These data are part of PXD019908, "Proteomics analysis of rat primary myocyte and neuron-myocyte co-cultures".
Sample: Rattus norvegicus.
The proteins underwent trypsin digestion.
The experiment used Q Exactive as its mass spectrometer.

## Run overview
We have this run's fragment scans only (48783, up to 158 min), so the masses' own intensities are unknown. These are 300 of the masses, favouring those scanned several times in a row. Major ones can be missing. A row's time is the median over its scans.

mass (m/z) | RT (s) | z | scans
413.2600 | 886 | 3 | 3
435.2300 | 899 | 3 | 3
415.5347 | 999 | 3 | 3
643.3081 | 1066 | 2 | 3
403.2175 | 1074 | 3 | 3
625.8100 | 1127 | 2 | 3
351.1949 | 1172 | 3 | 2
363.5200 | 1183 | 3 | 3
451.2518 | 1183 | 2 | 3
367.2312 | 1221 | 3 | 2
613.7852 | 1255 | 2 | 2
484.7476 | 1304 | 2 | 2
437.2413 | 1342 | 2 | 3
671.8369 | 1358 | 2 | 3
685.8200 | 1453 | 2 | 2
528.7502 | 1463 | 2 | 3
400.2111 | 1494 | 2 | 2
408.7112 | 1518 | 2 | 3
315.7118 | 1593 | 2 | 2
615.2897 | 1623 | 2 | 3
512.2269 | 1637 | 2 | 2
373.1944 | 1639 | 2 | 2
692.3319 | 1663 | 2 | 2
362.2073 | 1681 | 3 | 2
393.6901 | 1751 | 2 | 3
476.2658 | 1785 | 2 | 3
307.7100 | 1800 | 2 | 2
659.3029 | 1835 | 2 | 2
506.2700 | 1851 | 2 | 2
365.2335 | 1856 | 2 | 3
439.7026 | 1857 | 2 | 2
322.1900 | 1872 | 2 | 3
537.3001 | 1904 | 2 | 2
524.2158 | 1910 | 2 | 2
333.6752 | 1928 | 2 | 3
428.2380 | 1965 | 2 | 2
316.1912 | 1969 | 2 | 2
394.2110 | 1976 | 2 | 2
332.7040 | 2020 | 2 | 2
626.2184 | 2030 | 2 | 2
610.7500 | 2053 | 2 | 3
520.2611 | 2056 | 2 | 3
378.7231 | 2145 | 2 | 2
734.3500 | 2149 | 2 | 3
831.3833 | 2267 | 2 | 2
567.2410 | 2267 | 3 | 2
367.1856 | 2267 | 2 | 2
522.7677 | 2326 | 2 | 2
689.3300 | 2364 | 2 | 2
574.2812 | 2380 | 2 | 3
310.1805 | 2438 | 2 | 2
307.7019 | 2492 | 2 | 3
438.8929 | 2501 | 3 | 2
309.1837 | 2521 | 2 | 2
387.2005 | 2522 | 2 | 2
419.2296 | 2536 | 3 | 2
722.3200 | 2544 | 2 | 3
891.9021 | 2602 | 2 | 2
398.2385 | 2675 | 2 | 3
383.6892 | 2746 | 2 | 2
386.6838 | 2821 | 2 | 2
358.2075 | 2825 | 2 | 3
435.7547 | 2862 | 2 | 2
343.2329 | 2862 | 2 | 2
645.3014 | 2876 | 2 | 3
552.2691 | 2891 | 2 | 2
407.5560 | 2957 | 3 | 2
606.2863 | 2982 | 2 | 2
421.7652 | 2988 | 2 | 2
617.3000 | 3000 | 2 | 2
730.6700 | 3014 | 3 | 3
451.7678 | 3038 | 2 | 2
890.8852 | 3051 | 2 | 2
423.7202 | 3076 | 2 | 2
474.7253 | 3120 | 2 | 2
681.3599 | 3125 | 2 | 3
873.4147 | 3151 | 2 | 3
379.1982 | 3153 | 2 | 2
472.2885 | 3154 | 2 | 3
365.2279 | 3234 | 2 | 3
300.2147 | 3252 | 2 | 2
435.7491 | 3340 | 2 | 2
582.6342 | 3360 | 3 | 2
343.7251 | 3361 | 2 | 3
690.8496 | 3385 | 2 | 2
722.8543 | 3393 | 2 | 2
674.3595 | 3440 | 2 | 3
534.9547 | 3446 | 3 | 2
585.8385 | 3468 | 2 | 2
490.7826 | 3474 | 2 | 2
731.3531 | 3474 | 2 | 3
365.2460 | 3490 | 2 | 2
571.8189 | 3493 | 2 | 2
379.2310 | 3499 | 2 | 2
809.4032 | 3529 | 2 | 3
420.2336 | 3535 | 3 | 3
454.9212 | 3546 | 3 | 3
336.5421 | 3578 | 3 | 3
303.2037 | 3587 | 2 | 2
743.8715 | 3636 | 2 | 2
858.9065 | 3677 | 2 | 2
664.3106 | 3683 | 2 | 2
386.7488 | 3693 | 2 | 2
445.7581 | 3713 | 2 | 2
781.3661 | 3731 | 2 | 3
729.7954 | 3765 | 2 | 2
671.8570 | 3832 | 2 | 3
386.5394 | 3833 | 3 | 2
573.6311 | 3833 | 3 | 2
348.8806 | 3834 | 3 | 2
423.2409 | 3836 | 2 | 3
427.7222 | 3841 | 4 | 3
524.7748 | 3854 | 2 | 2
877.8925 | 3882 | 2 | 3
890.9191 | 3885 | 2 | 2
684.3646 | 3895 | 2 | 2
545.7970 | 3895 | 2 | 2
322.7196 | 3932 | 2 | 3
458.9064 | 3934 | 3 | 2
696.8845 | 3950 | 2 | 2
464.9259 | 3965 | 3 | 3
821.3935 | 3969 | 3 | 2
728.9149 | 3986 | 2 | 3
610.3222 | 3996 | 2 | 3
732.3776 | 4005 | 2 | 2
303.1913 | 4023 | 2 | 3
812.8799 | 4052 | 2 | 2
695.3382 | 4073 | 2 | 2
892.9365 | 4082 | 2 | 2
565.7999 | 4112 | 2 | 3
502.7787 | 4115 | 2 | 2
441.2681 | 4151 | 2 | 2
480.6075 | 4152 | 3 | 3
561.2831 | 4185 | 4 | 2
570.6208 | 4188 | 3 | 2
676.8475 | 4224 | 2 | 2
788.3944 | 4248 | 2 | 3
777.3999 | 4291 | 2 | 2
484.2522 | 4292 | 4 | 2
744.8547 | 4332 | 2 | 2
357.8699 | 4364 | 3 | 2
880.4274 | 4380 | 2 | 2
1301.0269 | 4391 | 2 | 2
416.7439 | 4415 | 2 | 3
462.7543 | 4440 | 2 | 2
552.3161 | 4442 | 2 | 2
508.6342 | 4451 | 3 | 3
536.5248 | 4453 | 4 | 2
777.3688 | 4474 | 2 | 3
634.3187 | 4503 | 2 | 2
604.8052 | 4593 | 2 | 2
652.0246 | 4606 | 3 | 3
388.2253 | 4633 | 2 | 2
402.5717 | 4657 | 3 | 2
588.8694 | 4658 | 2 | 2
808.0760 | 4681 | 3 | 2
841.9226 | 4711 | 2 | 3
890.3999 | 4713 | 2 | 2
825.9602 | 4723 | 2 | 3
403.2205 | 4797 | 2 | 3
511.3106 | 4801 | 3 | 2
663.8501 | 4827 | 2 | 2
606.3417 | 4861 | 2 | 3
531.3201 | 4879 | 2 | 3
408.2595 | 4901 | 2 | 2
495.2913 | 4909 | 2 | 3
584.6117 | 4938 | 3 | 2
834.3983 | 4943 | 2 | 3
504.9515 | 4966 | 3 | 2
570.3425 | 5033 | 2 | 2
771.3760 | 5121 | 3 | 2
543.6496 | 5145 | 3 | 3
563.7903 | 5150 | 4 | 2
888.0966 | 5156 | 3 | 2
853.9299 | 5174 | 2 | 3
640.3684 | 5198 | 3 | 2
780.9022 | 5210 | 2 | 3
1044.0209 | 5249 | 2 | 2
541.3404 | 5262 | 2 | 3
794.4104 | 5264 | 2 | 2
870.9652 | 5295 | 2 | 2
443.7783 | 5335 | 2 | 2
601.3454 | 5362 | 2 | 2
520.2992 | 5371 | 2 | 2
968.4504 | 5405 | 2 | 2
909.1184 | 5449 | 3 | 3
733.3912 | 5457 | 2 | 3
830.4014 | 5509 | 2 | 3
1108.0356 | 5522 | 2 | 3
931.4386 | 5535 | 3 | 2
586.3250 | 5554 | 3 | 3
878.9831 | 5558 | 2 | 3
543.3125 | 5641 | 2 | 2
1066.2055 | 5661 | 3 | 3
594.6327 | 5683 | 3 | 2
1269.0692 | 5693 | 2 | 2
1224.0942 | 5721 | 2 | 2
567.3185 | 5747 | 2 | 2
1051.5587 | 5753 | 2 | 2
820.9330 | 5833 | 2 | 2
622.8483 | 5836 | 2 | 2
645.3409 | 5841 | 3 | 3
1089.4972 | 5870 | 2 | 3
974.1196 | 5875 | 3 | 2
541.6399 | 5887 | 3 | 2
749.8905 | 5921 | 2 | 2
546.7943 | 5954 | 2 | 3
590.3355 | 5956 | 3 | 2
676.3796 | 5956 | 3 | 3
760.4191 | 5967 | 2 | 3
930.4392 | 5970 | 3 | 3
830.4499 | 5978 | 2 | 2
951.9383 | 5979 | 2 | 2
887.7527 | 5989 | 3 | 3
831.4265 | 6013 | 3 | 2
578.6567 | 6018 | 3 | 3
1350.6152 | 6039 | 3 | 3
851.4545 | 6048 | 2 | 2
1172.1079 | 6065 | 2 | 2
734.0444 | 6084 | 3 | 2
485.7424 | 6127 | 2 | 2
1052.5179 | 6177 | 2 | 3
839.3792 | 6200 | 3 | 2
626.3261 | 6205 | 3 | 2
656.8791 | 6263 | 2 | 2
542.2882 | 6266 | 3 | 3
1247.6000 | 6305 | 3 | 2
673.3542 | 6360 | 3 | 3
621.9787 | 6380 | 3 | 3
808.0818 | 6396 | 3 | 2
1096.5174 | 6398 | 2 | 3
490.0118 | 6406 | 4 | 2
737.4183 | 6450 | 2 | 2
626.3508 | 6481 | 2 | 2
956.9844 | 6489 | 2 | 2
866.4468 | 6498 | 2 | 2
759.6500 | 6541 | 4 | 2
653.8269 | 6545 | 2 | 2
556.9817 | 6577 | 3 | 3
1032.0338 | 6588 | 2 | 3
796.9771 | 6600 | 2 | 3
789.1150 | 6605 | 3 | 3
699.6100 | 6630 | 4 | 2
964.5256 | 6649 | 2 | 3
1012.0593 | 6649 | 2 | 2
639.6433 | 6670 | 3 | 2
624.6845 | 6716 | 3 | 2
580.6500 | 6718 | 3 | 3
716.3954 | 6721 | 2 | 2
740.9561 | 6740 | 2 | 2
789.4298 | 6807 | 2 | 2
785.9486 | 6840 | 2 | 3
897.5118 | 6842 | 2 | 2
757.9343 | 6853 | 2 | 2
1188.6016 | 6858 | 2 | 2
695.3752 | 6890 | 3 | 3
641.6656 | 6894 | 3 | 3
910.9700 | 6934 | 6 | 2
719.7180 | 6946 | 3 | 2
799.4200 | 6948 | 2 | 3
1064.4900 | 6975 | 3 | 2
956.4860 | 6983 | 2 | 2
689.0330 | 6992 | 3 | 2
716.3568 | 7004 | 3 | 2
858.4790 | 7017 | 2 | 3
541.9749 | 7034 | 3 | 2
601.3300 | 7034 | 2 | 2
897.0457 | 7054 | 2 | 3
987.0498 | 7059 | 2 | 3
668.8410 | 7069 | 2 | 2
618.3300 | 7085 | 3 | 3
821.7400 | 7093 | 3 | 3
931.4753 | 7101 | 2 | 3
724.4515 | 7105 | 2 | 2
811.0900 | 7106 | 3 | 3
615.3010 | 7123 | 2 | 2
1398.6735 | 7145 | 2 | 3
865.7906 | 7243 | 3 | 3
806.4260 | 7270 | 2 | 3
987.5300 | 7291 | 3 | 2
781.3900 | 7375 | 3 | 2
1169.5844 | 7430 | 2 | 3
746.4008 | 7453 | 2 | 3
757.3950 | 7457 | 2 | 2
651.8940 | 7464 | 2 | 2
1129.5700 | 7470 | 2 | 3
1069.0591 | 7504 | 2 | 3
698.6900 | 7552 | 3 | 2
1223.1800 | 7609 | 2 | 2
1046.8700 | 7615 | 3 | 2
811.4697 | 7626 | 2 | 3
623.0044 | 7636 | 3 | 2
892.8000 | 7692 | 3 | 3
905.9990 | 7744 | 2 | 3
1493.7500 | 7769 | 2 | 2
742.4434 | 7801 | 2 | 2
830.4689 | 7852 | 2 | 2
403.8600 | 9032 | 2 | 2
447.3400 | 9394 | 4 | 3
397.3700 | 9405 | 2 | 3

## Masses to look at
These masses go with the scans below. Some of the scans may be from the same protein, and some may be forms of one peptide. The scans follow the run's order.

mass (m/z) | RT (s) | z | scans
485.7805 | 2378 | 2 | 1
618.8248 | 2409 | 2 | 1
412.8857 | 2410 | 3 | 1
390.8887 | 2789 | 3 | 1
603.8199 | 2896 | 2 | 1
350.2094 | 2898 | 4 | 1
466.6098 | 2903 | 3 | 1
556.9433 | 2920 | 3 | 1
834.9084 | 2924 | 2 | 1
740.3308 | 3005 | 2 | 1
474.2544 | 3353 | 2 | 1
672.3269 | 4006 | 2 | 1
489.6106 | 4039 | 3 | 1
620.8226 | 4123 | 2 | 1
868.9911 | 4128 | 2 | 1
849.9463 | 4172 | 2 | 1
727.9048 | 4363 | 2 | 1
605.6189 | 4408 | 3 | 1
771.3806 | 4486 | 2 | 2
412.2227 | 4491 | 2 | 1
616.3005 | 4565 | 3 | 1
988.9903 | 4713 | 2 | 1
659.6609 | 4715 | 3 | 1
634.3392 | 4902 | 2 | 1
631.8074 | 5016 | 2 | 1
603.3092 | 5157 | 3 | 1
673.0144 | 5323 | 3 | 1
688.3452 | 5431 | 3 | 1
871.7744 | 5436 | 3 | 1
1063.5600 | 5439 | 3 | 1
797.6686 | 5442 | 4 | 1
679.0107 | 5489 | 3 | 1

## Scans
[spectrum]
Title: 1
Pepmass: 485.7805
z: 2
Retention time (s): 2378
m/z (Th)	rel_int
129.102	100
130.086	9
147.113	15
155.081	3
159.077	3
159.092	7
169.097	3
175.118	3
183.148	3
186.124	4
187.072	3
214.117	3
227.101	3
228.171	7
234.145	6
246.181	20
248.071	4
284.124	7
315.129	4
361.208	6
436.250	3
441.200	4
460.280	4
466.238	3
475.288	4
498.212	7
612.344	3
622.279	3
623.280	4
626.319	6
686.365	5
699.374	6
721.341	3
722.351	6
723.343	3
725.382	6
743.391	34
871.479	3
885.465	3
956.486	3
Rank 1: VKGPEVDVK
Certainty: high, 99%
Peak labels:
y1-18 129.102
y1-17 130.086
y1 147.113
b2 228.171
y2 246.181
int. GPE 284.124
y3 361.208
y8^2 436.250
int. PEVD 441.200
y4 460.280
y6 686.365
b7 725.382
y7 743.391
y8 871.479

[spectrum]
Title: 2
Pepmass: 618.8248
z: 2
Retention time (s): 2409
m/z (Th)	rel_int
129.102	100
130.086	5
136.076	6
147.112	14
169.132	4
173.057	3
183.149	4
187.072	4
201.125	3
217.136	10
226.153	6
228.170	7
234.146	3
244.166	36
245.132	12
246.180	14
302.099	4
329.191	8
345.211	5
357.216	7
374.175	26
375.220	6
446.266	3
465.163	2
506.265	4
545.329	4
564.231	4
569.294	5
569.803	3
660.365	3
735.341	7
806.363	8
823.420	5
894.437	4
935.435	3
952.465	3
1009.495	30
Rank 1: VKGEYDVTTPK
Certainty: high, 99%
Peak labels:
y1-18 129.102
y1-17 130.086
imm Y 136.076
y1 147.112
y2-18 226.153
b2 228.170
y2 244.166
y3 345.211
y4 446.266
int. GEYD 465.163
y5 545.329
y10^2 569.294
y6 660.365
y7 823.420
y8-17 935.435
y8 952.465
y9 1009.495

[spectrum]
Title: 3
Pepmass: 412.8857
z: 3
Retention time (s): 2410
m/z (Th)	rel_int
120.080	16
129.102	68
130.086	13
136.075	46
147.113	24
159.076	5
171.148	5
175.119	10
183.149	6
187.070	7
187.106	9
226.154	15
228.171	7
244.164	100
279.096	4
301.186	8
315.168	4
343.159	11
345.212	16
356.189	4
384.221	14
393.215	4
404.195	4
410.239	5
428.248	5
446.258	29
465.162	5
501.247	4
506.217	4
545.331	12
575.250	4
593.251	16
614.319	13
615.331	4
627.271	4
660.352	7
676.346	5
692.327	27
The same neutral mass as scan 2, at another charge and at about the same time. Recurring here: scan 2's b2, y1, y2, y3, y4, y5 and y6.
Rank 1: VKGEYDVTTPK
Certainty: high, 99%
Peak labels:
y1-18 129.102
y1-17 130.086
imm Y 136.075
y1 147.113
int. GE-28 159.076
int. GE 187.070
y2-18 226.154
b2 228.171
y2 244.164
int. YD 279.096
int. KGE 315.168
y3 345.212
y4-18 428.248
y4 446.258
int. GEYD 465.162
y5 545.331
y6 660.352
b6 692.327

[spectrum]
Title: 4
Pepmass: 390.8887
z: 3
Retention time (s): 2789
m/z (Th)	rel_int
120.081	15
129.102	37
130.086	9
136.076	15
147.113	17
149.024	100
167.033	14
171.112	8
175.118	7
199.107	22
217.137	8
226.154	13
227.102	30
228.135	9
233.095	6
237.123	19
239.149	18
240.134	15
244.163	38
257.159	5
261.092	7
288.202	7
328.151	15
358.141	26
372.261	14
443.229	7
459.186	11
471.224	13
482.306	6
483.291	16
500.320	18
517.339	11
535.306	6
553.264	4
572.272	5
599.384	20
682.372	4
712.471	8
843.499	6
Rank 1: TPEMIVQKPK
Certainty: high, 99%
Peak labels:
y1-18 129.102
y1-17 130.086
y1 147.113
a2 171.112
b2 199.107
y2-18 226.154
y2 244.163
b3 328.151
int. PEM 358.141
y3 372.261
b4 459.186
int. PEMI 471.224
y4-18 482.306
y4-17 483.291
y4 500.320
y9^2 535.306
b5 572.272
y5 599.384
y6 712.471
y7 843.499

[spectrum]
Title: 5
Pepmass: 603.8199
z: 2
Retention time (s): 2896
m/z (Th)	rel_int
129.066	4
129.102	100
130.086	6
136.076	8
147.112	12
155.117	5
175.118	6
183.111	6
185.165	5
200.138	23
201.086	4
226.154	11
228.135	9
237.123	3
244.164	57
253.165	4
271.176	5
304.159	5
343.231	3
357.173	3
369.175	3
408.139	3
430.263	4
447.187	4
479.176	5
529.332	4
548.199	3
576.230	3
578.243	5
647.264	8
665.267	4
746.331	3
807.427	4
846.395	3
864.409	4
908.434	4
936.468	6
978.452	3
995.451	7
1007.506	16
Rank 1: AKAEYDVSVPK
Certainty: high, 99%
Peak labels:
y1-18 129.102
y1-17 130.086
imm Y 136.076
y1 147.112
b2-17 183.111
b2 200.138
int. AE 201.086
y2-18 226.154
y2 244.164
b3-18 253.165
b3 271.176
y3 343.231
int. EYD 408.139
y4 430.263
int. AEYD 479.176
y5 529.332
y7 807.427
b8-18 846.395
b8 864.409
y8 936.468
y9 1007.506

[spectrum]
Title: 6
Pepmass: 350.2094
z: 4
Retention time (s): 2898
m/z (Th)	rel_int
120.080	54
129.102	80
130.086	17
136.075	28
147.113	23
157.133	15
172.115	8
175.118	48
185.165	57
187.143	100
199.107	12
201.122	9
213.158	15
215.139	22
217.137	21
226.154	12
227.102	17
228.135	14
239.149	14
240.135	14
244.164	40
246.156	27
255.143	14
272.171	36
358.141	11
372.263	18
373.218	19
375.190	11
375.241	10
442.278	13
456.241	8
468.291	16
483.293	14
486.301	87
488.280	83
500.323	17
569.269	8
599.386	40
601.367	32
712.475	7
Relative to scan 4, the neutral mass is about 227.16 Da heavier. Recurring here: scan 4's y1, y2, y3, y4, y5 and y6.
Rank 1: VKTPEMIVQKPK
Certainty: high, 99%
Peak labels:
y1-18 129.102
y1-17 130.086
y1 147.113
y2-18 226.154
y2 244.164
y3 372.263
y4-17 483.293
y4 500.323
y5 599.386
y6 712.475

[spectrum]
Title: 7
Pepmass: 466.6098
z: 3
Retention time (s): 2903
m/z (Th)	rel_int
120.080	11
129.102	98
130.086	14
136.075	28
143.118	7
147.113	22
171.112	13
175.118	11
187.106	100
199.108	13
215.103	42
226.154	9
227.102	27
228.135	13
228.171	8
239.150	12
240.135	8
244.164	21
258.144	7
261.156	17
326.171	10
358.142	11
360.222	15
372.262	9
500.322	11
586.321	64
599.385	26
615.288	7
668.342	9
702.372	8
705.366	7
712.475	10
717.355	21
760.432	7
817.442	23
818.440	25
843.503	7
The same neutral mass as scan 6, in a different charge state and at about the same time. The peaks in common include that scan's y1, y2, y3, y4, y5 and y6.
Rank 1: VKTPEMIVQKPK
Certainty: high, 99%
Peak labels:
y1-18 129.102
y1-17 130.086
y1 147.113
y2-18 226.154
b2 228.171
y2 244.164
y3 372.262
y4 500.322
y5 599.385
b6-18 668.342
y6 712.475
y7 843.503

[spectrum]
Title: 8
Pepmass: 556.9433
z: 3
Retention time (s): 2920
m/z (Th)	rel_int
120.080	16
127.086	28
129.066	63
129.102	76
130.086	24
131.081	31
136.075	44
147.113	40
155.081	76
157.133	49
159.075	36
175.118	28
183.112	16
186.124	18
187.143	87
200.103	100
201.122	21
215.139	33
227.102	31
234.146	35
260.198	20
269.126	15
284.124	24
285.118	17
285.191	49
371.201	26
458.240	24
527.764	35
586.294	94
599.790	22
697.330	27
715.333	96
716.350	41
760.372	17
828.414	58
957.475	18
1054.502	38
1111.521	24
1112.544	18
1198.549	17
Rank 1: AGAISASGPELEGASHSK
Certainty: high, 99%
Peak labels:
int. GP-28 127.086
b2 129.066
y1-18 129.102
y1-17 130.086
int. SA-28 131.081
y1 147.113
int. GP 155.081
int. SA 159.075
int. IS-18 183.112
b3 200.103
int. IS 201.122
int. PE 227.102
y2 234.146
int. GPE 284.124
y3 371.201
y4 458.240
y10^2 527.764
y6 586.294
y12^2 599.790
y7-18 697.330
y7 715.333
y8 828.414
y9 957.475
y10 1054.502
y11 1111.521
y12 1198.549

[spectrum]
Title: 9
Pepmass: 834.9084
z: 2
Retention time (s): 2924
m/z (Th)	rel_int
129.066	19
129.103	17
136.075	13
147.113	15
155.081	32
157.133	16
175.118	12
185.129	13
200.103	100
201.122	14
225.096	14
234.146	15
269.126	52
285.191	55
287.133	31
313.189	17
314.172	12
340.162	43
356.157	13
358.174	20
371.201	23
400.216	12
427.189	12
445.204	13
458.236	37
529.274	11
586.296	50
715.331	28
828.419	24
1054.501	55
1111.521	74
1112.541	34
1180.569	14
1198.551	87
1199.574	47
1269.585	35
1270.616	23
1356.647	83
The same neutral mass as scan 8, at another charge and at about the same time. The peaks in common include that scan's y3, y4, y6, y7, y8, y10, y11 and y12.
Rank 1: AGAISASGPELEGASHSK
Certainty: high, 99%
Peak labels:
b2 129.066
y1-18 129.103
y1 147.113
int. GP 155.081
int. AI-28 157.133
int. AI 185.129
b3 200.103
int. IS 201.122
int. SH 225.096
y2 234.146
a4 285.191
b4 313.189
y3 371.201
b5 400.216
y4 458.236
y5 529.274
y6 586.296
y7 715.331
y8 828.419
y10 1054.501
y11 1111.521
y12-18 1180.569
y12 1198.551
y13 1269.585
y14 1356.647

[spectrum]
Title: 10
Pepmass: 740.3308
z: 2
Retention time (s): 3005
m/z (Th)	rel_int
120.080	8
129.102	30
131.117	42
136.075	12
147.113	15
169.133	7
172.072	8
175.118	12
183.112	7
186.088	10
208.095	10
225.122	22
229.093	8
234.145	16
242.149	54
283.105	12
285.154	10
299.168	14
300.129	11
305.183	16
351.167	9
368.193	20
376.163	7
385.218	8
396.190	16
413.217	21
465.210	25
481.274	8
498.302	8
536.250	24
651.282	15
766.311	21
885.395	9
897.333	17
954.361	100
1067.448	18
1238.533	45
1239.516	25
Rank 1: LQGNIGMDDAC(cam)ASK
Certainty: high, 99%
Peak labels:
y1-18 129.102
y1 147.113
int. GN 172.072
int. QG 186.088
b2-17 225.122
y2 234.145
b2 242.149
int. GNI 285.154
b3 299.168
int. QGN 300.129
y3 305.183
a4 385.218
b4-17 396.190
b4 413.217
y4 465.210
y5 536.250
y6 651.282
y7 766.311
y8 897.333
y9 954.361
y10 1067.448
y12 1238.533

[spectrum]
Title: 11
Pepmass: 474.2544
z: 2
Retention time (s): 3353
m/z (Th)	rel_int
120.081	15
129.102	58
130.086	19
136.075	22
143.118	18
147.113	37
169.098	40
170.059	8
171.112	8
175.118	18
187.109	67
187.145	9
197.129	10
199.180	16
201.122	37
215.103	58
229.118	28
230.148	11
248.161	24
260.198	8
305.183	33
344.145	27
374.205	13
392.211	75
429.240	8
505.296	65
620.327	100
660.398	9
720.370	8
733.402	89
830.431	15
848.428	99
Rank 1: VDIDISGTK
Certainty: high, 99%
Peak labels:
y1-18 129.102
y1-17 130.086
y1 147.113
a2 187.109
int. IS 201.122
b2 215.103
int. DI 229.118
y2-18 230.148
y2 248.161
y3 305.183
int. DID 344.145
y4-18 374.205
y4 392.211
y5 505.296
y6 620.327
y7 733.402
y8-18 830.431
y8 848.428

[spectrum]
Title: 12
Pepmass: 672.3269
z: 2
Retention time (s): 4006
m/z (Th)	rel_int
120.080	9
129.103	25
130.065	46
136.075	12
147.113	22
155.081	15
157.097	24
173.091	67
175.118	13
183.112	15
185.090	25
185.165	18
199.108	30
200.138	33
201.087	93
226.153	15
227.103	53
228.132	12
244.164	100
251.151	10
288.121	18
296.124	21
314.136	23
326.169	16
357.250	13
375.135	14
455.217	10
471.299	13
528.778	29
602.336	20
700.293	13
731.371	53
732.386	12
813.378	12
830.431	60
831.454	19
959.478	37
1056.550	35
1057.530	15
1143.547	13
Rank 1: AESPEVEMNLPK
Certainty: high, 99%
Peak labels:
y1-18 129.103
y1 147.113
int. SP-28 157.097
a2 173.091
int. SP 185.090
int. PE-28 199.108
b2 201.087
y2-18 226.153
int. PE 227.103
y2 244.164
b3 288.121
int. ESP-18 296.124
int. ESP 314.136
int. PEV 326.169
y3 357.250
int. EMN 375.135
int. PEVE 455.217
y4 471.299
y9^2 528.778
y5 602.336
int. PEVEMN 700.293
y6 731.371
y7 830.431
y8 959.478
y9 1056.550

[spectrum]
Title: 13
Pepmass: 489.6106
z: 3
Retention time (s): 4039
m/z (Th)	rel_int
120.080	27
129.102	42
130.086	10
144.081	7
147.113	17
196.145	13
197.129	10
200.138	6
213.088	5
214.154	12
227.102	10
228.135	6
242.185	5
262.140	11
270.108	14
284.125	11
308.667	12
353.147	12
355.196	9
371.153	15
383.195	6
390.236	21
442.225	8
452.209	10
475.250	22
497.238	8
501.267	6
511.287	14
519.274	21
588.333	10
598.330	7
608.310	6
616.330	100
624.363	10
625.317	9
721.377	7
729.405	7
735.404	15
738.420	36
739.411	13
Rank 1: LKGPDINLPEGSVK
Certainty: high, 99%
Peak labels:
y1-18 129.102
y1-17 130.086
y1 147.113
int. IN-28 200.138
int. PD 213.088
int. PE 227.102
int. IN 228.135
b2 242.185
int. GPD 270.108
int. PEG 284.125
y6^2 308.667
int. PEGS 371.153
y4 390.236
y5-18 501.267
b5 511.287
y5 519.274
y6-18 598.330
y6 616.330
b6 624.363
b7-17 721.377
y7 729.405
b7 738.420

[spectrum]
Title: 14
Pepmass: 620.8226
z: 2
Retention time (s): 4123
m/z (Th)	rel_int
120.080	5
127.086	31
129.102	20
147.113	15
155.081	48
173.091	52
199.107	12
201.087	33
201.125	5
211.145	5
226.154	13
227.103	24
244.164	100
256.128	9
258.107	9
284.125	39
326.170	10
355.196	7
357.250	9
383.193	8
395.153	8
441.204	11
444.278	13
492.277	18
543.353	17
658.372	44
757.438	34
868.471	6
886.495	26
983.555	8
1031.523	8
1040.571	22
Rank 1: AEGPEVDVSLPK
Certainty: high, 99%
Peak labels:
int. GP-28 127.086
y1-18 129.102
y1 147.113
int. GP 155.081
a2 173.091
int. PE-28 199.107
b2 201.087
int. SL 201.125
int. LP 211.145
y2-18 226.154
int. PE 227.103
y2 244.164
b3 258.107
int. EGP 284.125
int. PEV 326.170
y3 357.250
int. GPEV 383.193
y4 444.278
y9^2 492.277
y5 543.353
y6 658.372
y7 757.438
y8-18 868.471
y8 886.495
y9 983.555
y10 1040.571

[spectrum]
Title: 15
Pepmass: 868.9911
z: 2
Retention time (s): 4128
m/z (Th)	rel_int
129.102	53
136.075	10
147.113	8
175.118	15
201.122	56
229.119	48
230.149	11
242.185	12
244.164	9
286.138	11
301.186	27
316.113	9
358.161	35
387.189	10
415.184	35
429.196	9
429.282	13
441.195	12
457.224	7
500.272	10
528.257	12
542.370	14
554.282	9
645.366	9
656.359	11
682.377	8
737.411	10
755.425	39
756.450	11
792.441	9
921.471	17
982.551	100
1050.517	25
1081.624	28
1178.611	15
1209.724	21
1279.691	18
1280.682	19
Rank 1: VEGEIKVPEVDIKGPK
Certainty: high, 99%
Peak labels:
y1-18 129.102
y1 147.113
a2 201.122
b2 229.119
int. IK 242.185
y2 244.164
b3 286.138
y3 301.186
int. EGE 316.113
a4 387.189
b4 415.184
int. EGEI 429.196
y4 429.282
int. PEVD 441.195
a5 500.272
b5 528.257
y5 542.370
int. PEVDI 554.282
b6 656.359
int. PEVDIK 682.377
b7-18 737.411
b7 755.425
y7 756.450
y9 982.551
y10 1081.624
b11-17 1178.611
y11 1209.724

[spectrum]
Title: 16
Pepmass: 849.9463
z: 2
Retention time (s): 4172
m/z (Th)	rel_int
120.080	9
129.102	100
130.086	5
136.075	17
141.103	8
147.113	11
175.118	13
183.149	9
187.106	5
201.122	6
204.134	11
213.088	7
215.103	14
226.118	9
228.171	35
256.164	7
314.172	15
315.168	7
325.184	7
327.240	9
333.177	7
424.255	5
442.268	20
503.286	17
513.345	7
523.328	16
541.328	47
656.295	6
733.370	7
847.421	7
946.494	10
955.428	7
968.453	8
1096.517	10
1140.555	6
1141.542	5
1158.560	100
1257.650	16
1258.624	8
Rank 1: VDVKVPDVNTEGLEGK
Certainty: high, 99%
Peak labels:
y1-18 129.102
y1-17 130.086
y1 147.113
a2 187.106
y2 204.134
int. PD 213.088
b2 215.103
int. VK 228.171
b3 314.172
y3-18 315.168
int. VKV 327.240
y3 333.177
b4-18 424.255
b4 442.268
y5 503.286
b5-18 523.328
b5 541.328
y7 733.370
y8 847.421
y9 946.494
y11-18 1140.555
y11-17 1141.542
y11 1158.560
y12 1257.650

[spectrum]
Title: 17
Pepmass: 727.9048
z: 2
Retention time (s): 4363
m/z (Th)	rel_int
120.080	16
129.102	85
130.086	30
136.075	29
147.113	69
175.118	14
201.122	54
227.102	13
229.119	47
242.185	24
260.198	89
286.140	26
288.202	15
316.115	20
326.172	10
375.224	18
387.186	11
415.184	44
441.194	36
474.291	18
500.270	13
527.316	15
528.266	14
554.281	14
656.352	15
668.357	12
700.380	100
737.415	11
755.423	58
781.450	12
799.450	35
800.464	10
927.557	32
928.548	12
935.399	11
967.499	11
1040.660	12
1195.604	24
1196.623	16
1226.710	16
Relative to scan 15, the neutral mass is about 282.17 Da lighter. Recurring here: scan 15's b2, b3, b4, b5, b6, b7 and y1. Moved by the same mass: that scan's y5 to 260.198 (y2 here), y9 to 700.380 (y6 here), y10 to 799.450 (y7 here), y11 to 927.557 (y8 here).
Rank 1: VEGEIKVPEVDIK
Certainty: high, 99%
Peak labels:
y1-18 129.102
y1-17 130.086
y1 147.113
a2 201.122
int. PE 227.102
b2 229.119
y2-18 242.185
y2 260.198
b3 286.140
int. EGE 316.115
int. VPE 326.172
y3 375.224
a4 387.186
b4 415.184
y4 474.291
a5 500.270
b5 528.266
int. PEVDI 554.281
b6 656.352
y6 700.380
b7-18 737.415
b7 755.423
y7-18 781.450
y7 799.450
y8 927.557
b11 1195.604
y11 1226.710

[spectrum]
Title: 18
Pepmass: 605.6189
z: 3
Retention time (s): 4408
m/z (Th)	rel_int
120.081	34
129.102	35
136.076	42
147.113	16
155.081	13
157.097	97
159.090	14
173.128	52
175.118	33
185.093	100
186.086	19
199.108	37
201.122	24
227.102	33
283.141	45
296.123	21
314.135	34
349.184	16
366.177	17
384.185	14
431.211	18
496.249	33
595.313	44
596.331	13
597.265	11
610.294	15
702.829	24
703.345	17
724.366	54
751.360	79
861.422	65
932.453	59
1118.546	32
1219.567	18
Rank 1: SPEPGQTWAHEVFSSR
Certainty: high, 99%
Peak labels:
imm F 120.081
int. PG 155.081
a2 157.097
imm W 159.090
y1 175.118
b2 185.093
int. GQ 186.086
int. PE-28 199.108
int. PE 227.102
int. PGQ 283.141
b3-18 296.123
b3 314.135
y3 349.184
int. HEV 366.177
int. PGQT 384.185
y7^2 431.211
y4 496.249
y5 595.313
y10^2 610.294
y12^2 702.829
y6 724.366
y13^2 751.360
y7 861.422
y8 932.453
y9 1118.546
y10 1219.567

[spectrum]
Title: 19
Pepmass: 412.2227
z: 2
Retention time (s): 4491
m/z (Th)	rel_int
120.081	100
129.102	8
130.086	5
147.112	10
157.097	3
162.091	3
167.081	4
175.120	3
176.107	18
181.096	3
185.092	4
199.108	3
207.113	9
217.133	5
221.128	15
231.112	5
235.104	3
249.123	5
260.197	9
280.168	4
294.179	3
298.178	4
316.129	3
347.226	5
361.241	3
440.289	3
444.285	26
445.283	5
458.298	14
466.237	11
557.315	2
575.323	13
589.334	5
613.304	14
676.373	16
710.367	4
Rank 1: FTMPSLK
Certainty: high, 98%
Peak labels:
imm F 120.081
y1-18 129.102
y1-17 130.086
y1 147.112
int. PS-28 157.097
int. PS-18 167.081
int. PS 185.092
a2 221.128
b2-18 231.112
b2 249.123
y2 260.197
int. PSL-18 280.168
int. PSL 298.178
y3 347.226
y4 444.285
y5-18 557.315
y5 575.323
y6 676.373

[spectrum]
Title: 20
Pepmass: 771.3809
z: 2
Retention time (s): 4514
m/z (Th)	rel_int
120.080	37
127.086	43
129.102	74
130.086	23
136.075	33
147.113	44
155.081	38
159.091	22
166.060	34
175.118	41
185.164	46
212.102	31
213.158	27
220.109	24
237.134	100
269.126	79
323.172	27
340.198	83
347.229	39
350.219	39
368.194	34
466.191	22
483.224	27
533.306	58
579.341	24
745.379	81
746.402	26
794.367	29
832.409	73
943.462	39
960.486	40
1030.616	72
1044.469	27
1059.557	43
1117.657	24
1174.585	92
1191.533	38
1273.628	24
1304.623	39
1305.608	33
Rank 1: GPNVDVQSPDWSLK
Certainty: high, 99%
Peak labels:
a2 127.086
y1-18 129.102
y1-17 130.086
y1 147.113
b2 155.081
imm W 159.091
int. PN 212.102
b3 269.126
a4 340.198
y3 347.229
b4 368.194
b5-17 466.191
b5 483.224
y4 533.306
y6 745.379
y7 832.409
y8-17 943.462
y8 960.486
y9 1059.557
y10 1174.585
y11 1273.628

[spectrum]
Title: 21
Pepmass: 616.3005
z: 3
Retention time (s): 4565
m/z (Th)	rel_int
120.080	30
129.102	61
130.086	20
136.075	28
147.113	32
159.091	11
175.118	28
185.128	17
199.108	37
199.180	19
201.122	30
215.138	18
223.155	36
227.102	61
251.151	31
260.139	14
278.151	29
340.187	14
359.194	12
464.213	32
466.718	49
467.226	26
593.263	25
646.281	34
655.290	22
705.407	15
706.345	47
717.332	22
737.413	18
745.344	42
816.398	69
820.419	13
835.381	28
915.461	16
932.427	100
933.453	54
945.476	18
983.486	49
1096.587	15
Rank 1: VKGDMDVAVPEIEGEMK
Certainty: high, 99%
Peak labels:
y1-18 129.102
y1-17 130.086
y1 147.113
int. PE-28 199.108
int. PE 227.102
y2-18 260.139
y2 278.151
y4 464.213
y8^2 466.718
y5 593.263
b6 646.281
int. PEIEGE 655.290
y6 706.345
b7 745.344
b8 816.398
y7 835.381
b9 915.461
y8 932.427

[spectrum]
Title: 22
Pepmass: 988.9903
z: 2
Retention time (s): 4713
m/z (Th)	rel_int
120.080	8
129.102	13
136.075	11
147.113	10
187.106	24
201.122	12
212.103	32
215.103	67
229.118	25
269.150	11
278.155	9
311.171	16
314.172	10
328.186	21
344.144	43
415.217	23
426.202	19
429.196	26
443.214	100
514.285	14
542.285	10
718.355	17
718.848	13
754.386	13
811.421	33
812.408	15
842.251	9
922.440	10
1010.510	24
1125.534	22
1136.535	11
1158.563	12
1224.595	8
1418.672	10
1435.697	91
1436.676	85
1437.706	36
Rank 1: VDIDVPNVDAQGPELHMK
Certainty: high, 99%
Peak labels:
y1-18 129.102
y1 147.113
a2 187.106
int. DI-28 201.122
int. PN 212.103
b2 215.103
int. DI 229.118
y2 278.155
int. VPN 311.171
b3 328.186
int. DID 344.144
y3 415.217
int. DVPN 426.202
b4 443.214
a5 514.285
b5 542.285
y13^2 718.355
y6 754.386
y7 811.421
y8-17 922.440
y9 1010.510
y10 1125.534
y11 1224.595
y13-17 1418.672
y13 1435.697

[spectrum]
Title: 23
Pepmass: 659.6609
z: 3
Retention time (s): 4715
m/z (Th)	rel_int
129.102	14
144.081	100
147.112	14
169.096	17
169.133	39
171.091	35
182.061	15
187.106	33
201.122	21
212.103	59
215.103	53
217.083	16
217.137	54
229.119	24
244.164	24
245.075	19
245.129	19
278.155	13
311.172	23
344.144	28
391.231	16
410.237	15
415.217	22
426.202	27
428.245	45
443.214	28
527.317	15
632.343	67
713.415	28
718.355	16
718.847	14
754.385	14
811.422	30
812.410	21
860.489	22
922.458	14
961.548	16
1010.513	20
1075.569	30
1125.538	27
Same neutral mass as scan 22, at another charge and at about the same time. Shared peaks include that scan's y1, y2, y3, y6, y7, y9, y10 and y13^2.
Rank 1: VDIDVPNVDAQGPELHMK
Certainty: high, 99%
Peak labels:
y1-18 129.102
y1 147.112
a2 187.106
b2 215.103
y2 278.155
int. VPN 311.172
int. DID 344.144
y3 415.217
int. DVPN 426.202
b4 443.214
y13^2 718.355
y6 754.385
y7 811.422
y8-17 922.458
y9 1010.513
y10 1125.538

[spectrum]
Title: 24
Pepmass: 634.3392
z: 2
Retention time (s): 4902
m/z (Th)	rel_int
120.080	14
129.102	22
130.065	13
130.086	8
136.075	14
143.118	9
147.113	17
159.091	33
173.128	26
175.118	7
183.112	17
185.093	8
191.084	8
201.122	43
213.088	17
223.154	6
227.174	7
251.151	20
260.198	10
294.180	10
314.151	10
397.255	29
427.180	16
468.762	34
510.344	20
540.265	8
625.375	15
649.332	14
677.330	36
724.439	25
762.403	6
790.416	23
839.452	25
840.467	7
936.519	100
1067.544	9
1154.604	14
Rank 1: ISMPDVDLHIK
Certainty: low, 50%
Other contenders: ISMPDVDLHLK - low, 50%
Peak labels (top candidate):
y1-18 129.102
y1-17 130.086
y1 147.113
a2 173.128
b2-18 183.112
int. PD-28 185.093
b2 201.122
int. PD 213.088
int. LH-28 223.154
int. LH 251.151
y2 260.198
b3-18 314.151
y3 397.255
y8^2 468.762
y4 510.344
int. PDVDL 540.265
y5 625.375
int. PDVDLH 677.330
y6 724.439
y7 839.452
y8 936.519
y9 1067.544
y10 1154.604

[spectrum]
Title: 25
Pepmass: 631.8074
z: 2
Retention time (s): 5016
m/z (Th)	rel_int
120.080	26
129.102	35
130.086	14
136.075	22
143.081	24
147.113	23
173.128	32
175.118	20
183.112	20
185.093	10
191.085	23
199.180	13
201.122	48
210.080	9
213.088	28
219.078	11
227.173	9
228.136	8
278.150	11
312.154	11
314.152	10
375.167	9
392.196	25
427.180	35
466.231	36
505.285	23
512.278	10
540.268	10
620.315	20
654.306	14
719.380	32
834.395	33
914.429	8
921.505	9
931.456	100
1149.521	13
Rank 1: ISMPDVDLNMK
Certainty: high, 99%
Peak labels:
y1-18 129.102
y1-17 130.086
y1 147.113
a2 173.128
b2-18 183.112
int. PD-28 185.093
int. SM-28 191.085
b2 201.122
int. PD 213.088
int. SM 219.078
int. LN 228.136
y2 278.150
int. PDV 312.154
b3-18 314.152
y3-17 375.167
y3 392.196
int. PDVD 427.180
y8^2 466.231
y4 505.285
int. PDVDL 540.268
y5 620.315
int. PDVDLN 654.306
y6 719.380
y7 834.395
y8-17 914.429
y8 931.456
y10 1149.521

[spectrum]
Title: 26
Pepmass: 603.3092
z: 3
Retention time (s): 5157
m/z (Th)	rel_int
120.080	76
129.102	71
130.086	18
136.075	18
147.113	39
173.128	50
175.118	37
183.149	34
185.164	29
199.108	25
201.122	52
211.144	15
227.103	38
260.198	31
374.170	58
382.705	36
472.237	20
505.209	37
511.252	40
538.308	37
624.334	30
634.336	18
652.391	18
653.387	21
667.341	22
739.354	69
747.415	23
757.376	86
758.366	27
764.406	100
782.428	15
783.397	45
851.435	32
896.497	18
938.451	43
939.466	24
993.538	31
Rank 1: EGVKDIDISSPEFMIK
Certainty: high, 99%
Peak labels:
imm F 120.080
y1-18 129.102
y1-17 130.086
y1 147.113
int. IS-28 173.128
b4-17^2 199.108
int. IS 201.122
int. PE 227.103
y2 260.198
int. PEF 374.170
y6^2 382.705
int. PEFM 505.209
b5-18 511.252
y4 538.308
b6-18 624.334
y5 667.341
b7-18 739.354
b7 757.376
y6 764.406
y7 851.435
y8 938.451
b9-18 939.466

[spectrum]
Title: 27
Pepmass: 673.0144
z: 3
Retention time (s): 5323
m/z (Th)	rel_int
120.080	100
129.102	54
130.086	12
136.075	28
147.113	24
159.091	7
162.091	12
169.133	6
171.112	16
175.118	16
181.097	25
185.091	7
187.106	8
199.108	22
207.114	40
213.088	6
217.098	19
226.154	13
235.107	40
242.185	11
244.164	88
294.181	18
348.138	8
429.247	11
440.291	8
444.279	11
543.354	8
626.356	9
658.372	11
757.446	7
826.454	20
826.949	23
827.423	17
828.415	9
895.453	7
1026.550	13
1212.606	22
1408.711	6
Rank 1: FSMPTLKGEGPDVDVSLPK
Certainty: high, 99%
Peak labels:
imm F 120.080
y1-18 129.102
y1-17 130.086
y1 147.113
int. PT-28 171.112
int. PT-18 181.097
int. PD-28 185.091
int. VS 187.106
int. PT 199.108
a2 207.114
int. PD 213.088
b2-18 217.098
y2-18 226.154
b2 235.107
int. LK 242.185
y2 244.164
b3-18 348.138
y4 444.279
y5 543.354
y6 658.372
y7 757.446
y16^2 826.454
y16^2 iso1 826.949
y10 1026.550
y12 1212.606

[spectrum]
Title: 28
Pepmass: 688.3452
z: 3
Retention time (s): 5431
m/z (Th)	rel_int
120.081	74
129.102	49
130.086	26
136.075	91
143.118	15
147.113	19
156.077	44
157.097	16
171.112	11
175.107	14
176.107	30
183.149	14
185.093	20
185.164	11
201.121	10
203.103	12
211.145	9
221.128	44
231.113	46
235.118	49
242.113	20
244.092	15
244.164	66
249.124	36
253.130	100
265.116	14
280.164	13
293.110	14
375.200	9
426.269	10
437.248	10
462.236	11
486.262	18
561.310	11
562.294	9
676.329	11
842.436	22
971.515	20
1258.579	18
Rank 1: FTMPSLKGEGPELDVSMPK
Certainty: high, 99%
Peak labels:
imm F 120.081
y1-18 129.102
y1-17 130.086
y1 147.113
a2 221.128
b2-18 231.113
int. GEG 244.092
y2 244.164
b2 249.124
y3 375.200
int. PSLK 426.269
y4 462.236
y5 561.310
y6 676.329
y16^2 842.436
y12 1258.579

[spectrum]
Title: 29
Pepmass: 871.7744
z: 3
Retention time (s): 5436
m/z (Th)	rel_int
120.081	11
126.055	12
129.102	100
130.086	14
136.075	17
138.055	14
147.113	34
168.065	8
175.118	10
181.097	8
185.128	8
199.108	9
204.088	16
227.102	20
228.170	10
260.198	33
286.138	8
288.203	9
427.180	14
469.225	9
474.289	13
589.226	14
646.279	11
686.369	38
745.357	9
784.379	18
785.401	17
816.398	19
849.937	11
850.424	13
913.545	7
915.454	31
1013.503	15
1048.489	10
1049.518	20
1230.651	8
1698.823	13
Against scan 21, this peptide measures about 766.42 Da heavier. Recurring here: scan 21's b6, b7, b8, b9 and y1. Shifted by that mass, divided by the ion's charge: that scan's y4 to 1230.651 (y11 here), y8^2 to 849.937 (y15^2 here).
Rank 1: VKGDMDVAVPEIEGEMKVPDVDIK
Certainty: fairly high, 90%
Peak labels:
y1-18 129.102
y1-17 130.086
y1 147.113
b2 228.170
y2 260.198
int. DVA 286.138
int. PDVD 427.180
y4 474.289
b6 646.279
y6 686.369
b7 745.357
b8 816.398
y15^2 849.937
y8 913.545
b9 915.454
y11 1230.651

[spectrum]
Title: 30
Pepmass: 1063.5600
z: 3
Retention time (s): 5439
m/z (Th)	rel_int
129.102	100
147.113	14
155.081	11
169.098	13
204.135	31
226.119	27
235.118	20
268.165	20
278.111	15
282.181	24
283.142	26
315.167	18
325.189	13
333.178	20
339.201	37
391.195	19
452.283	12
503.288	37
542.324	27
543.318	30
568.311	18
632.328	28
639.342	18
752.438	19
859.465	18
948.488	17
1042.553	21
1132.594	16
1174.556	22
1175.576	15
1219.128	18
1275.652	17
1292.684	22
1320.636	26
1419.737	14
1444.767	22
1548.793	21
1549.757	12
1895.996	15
Rank 1: GDKPGLAIGGNIQAPHLEVSTSSVNIEGLEGK selected as M+1
Certainty: low, 40%
Other contenders: GDKPGLAIGGN(deam)IQAPHLEVSTSSVNIEGLEGK - very low, 35%; GDKPGLAIGGNIQ(deam)APHLEVSTSSVNIEGLEGK - very low, 10%
Peak labels (top candidate):
y1-18 129.102
y1 147.113
int. PG 155.081
int. AP 169.098
y2 204.135
int. PH 235.118
int. PGL 268.165
b3-18 283.142
y3-18 315.167
y3 333.178
int. PGLA 339.201
y5 503.288
b6 568.311
y6 632.328
b7 639.342
b8 752.438
y8 859.465
y18^2 948.488
y11 1132.594
b14-17 1275.652
b14 1292.684
y14 1419.737
y15 1548.793
y18 1895.996

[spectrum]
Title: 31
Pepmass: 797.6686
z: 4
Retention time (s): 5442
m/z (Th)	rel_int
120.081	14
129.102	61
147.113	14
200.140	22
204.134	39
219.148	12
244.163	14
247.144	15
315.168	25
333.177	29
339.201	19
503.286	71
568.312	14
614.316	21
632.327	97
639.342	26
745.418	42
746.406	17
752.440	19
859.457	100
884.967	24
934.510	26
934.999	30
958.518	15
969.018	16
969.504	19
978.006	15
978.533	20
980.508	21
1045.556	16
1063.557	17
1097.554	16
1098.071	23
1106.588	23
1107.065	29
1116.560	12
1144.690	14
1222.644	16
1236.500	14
Rank 1: GDKPGLAIGGNIQAPHLEVSTSSVNIEGLEGK
Certainty: high, 99%
Peak labels:
y1-18 129.102
y1 147.113
y2 204.134
y3-18 315.168
y3 333.177
int. PGLA 339.201
y5 503.286
b6 568.312
y6-18 614.316
y6 632.327
b7 639.342
y7 745.418
b8 752.440
y8 859.457
b18^2 884.967
b19^2 934.510
y9 958.518
b20-18^2 969.018
b20-17^2 969.504
b20^2 978.006
b11 980.508
y10 1045.556
b22-17^2 1063.557
b23-18^2 1106.588
b23-17^2 1107.065

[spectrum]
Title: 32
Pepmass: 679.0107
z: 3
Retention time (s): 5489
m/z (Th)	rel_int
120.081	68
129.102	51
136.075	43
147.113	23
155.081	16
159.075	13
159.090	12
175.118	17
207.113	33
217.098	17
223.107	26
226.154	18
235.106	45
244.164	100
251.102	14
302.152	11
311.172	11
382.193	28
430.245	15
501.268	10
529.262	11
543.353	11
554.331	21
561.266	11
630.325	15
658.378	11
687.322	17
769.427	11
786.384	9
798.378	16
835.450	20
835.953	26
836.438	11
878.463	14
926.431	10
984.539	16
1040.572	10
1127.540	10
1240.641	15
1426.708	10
Relative to scan 14, the neutral mass is about 794.38 Da heavier. The peaks in common include scan 14's y1, y2, y5, y6 and y10.
Rank 1: FSMPGFKAEGPEVDVSLPK
Certainty: fairly high, 90%
Peak labels:
imm F 120.081
y1-18 129.102
y1 147.113
int. PG 155.081
a2 207.113
b2-18 217.098
y2-18 226.154
b2 235.106
y2 244.164
int. PGF 302.152
int. PGFK 430.245
y5 543.353
int. PGFKAE 630.325
y6 658.378
y16^2 835.450
y16^2 iso1 835.953
y10 1040.572
y12 1240.641

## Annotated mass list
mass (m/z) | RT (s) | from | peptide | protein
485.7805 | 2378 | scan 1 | VKGPEVDVK | Ahnak
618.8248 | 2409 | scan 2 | VKGEYDVTTPK | Ahnak
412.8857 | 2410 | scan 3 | VKGEYDVTTPK | Ahnak
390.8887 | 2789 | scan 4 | TPEMIVQKPK | Ahnak
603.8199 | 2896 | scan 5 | AKAEYDVSVPK | Ahnak
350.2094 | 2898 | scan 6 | VKTPEMIVQKPK | Ahnak
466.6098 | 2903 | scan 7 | VKTPEMIVQKPK | Ahnak
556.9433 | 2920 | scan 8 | AGAISASGPELEGASHSK | Ahnak
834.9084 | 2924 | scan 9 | AGAISASGPELEGASHSK | Ahnak
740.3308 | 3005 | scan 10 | LQGNIGMDDAC(cam)ASK | Ahnak
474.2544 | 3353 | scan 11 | VDIDISGTK | Ahnak
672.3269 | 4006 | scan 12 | AESPEVEMNLPK | Ahnak
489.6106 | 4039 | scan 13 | LKGPDINLPEGSVK | Ahnak
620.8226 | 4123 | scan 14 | AEGPEVDVSLPK | Ahnak
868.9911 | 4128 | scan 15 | VEGEIKVPEVDIKGPK | Ahnak
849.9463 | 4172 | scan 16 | VDVKVPDVNTEGLEGK | Ahnak
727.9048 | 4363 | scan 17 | VEGEIKVPEVDIK | Ahnak
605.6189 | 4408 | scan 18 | SPEPGQTWAHEVFSSR | Ahnak
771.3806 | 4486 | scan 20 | GPNVDVQSPDWSLK | Ahnak
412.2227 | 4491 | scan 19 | FTMPSLK | Ahnak
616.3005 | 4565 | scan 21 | VKGDMDVAVPEIEGEMK | Ahnak
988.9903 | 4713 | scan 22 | VDIDVPNVDAQGPELHMK | Ahnak
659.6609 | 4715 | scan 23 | VDIDVPNVDAQGPELHMK | Ahnak
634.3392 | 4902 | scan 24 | ISMPDVDLHIK (I or L uncertain) | Ahnak
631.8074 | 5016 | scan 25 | ISMPDVDLNMK | Ahnak
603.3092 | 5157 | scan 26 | EGVKDIDISSPEFMIK | Ahnak
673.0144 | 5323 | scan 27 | FSMPTLKGEGPDVDVSLPK | Ahnak
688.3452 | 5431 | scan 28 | FTMPSLKGEGPELDVSMPK | Ahnak
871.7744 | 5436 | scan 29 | VKGDMDVAVPEIEGEMKVPDVDIK | Ahnak
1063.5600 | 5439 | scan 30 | GDKPGLAIGGNIQAPHLEVSTSSVNIEGLEGK selected as M+1 (uncertain) | Ahnak
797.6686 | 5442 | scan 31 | GDKPGLAIGGNIQAPHLEVSTSSVNIEGLEGK | Ahnak
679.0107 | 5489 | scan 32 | FSMPGFKAEGPEVDVSLPK | Ahnak

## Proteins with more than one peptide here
- Scans 1, 2, 3, 4, 5, 6, 7, 8, 9, 10, 11, 12, 13, 14, 15, 16, 17, 18, 19, 20, 21, 22, 23, 24, 25, 26, 27, 28, 29, 30, 31 and 32: 27 peptides of AHNAK nucleoprotein (Ahnak, A0ABK0LFP9). These scans cover residues 129-144, 204-219, 263-280, 379-410, 432-445, 525-536, 635-643, 712-725, 729-739, 743-753, 806-814, 889-906, 922-933, 943-958, 1036-1054, 1135-1148, 1157-1175, 1218-1228, 1371-1386, 1413-1431, 1488-1511 and 1616-1626 of its 5678 residues.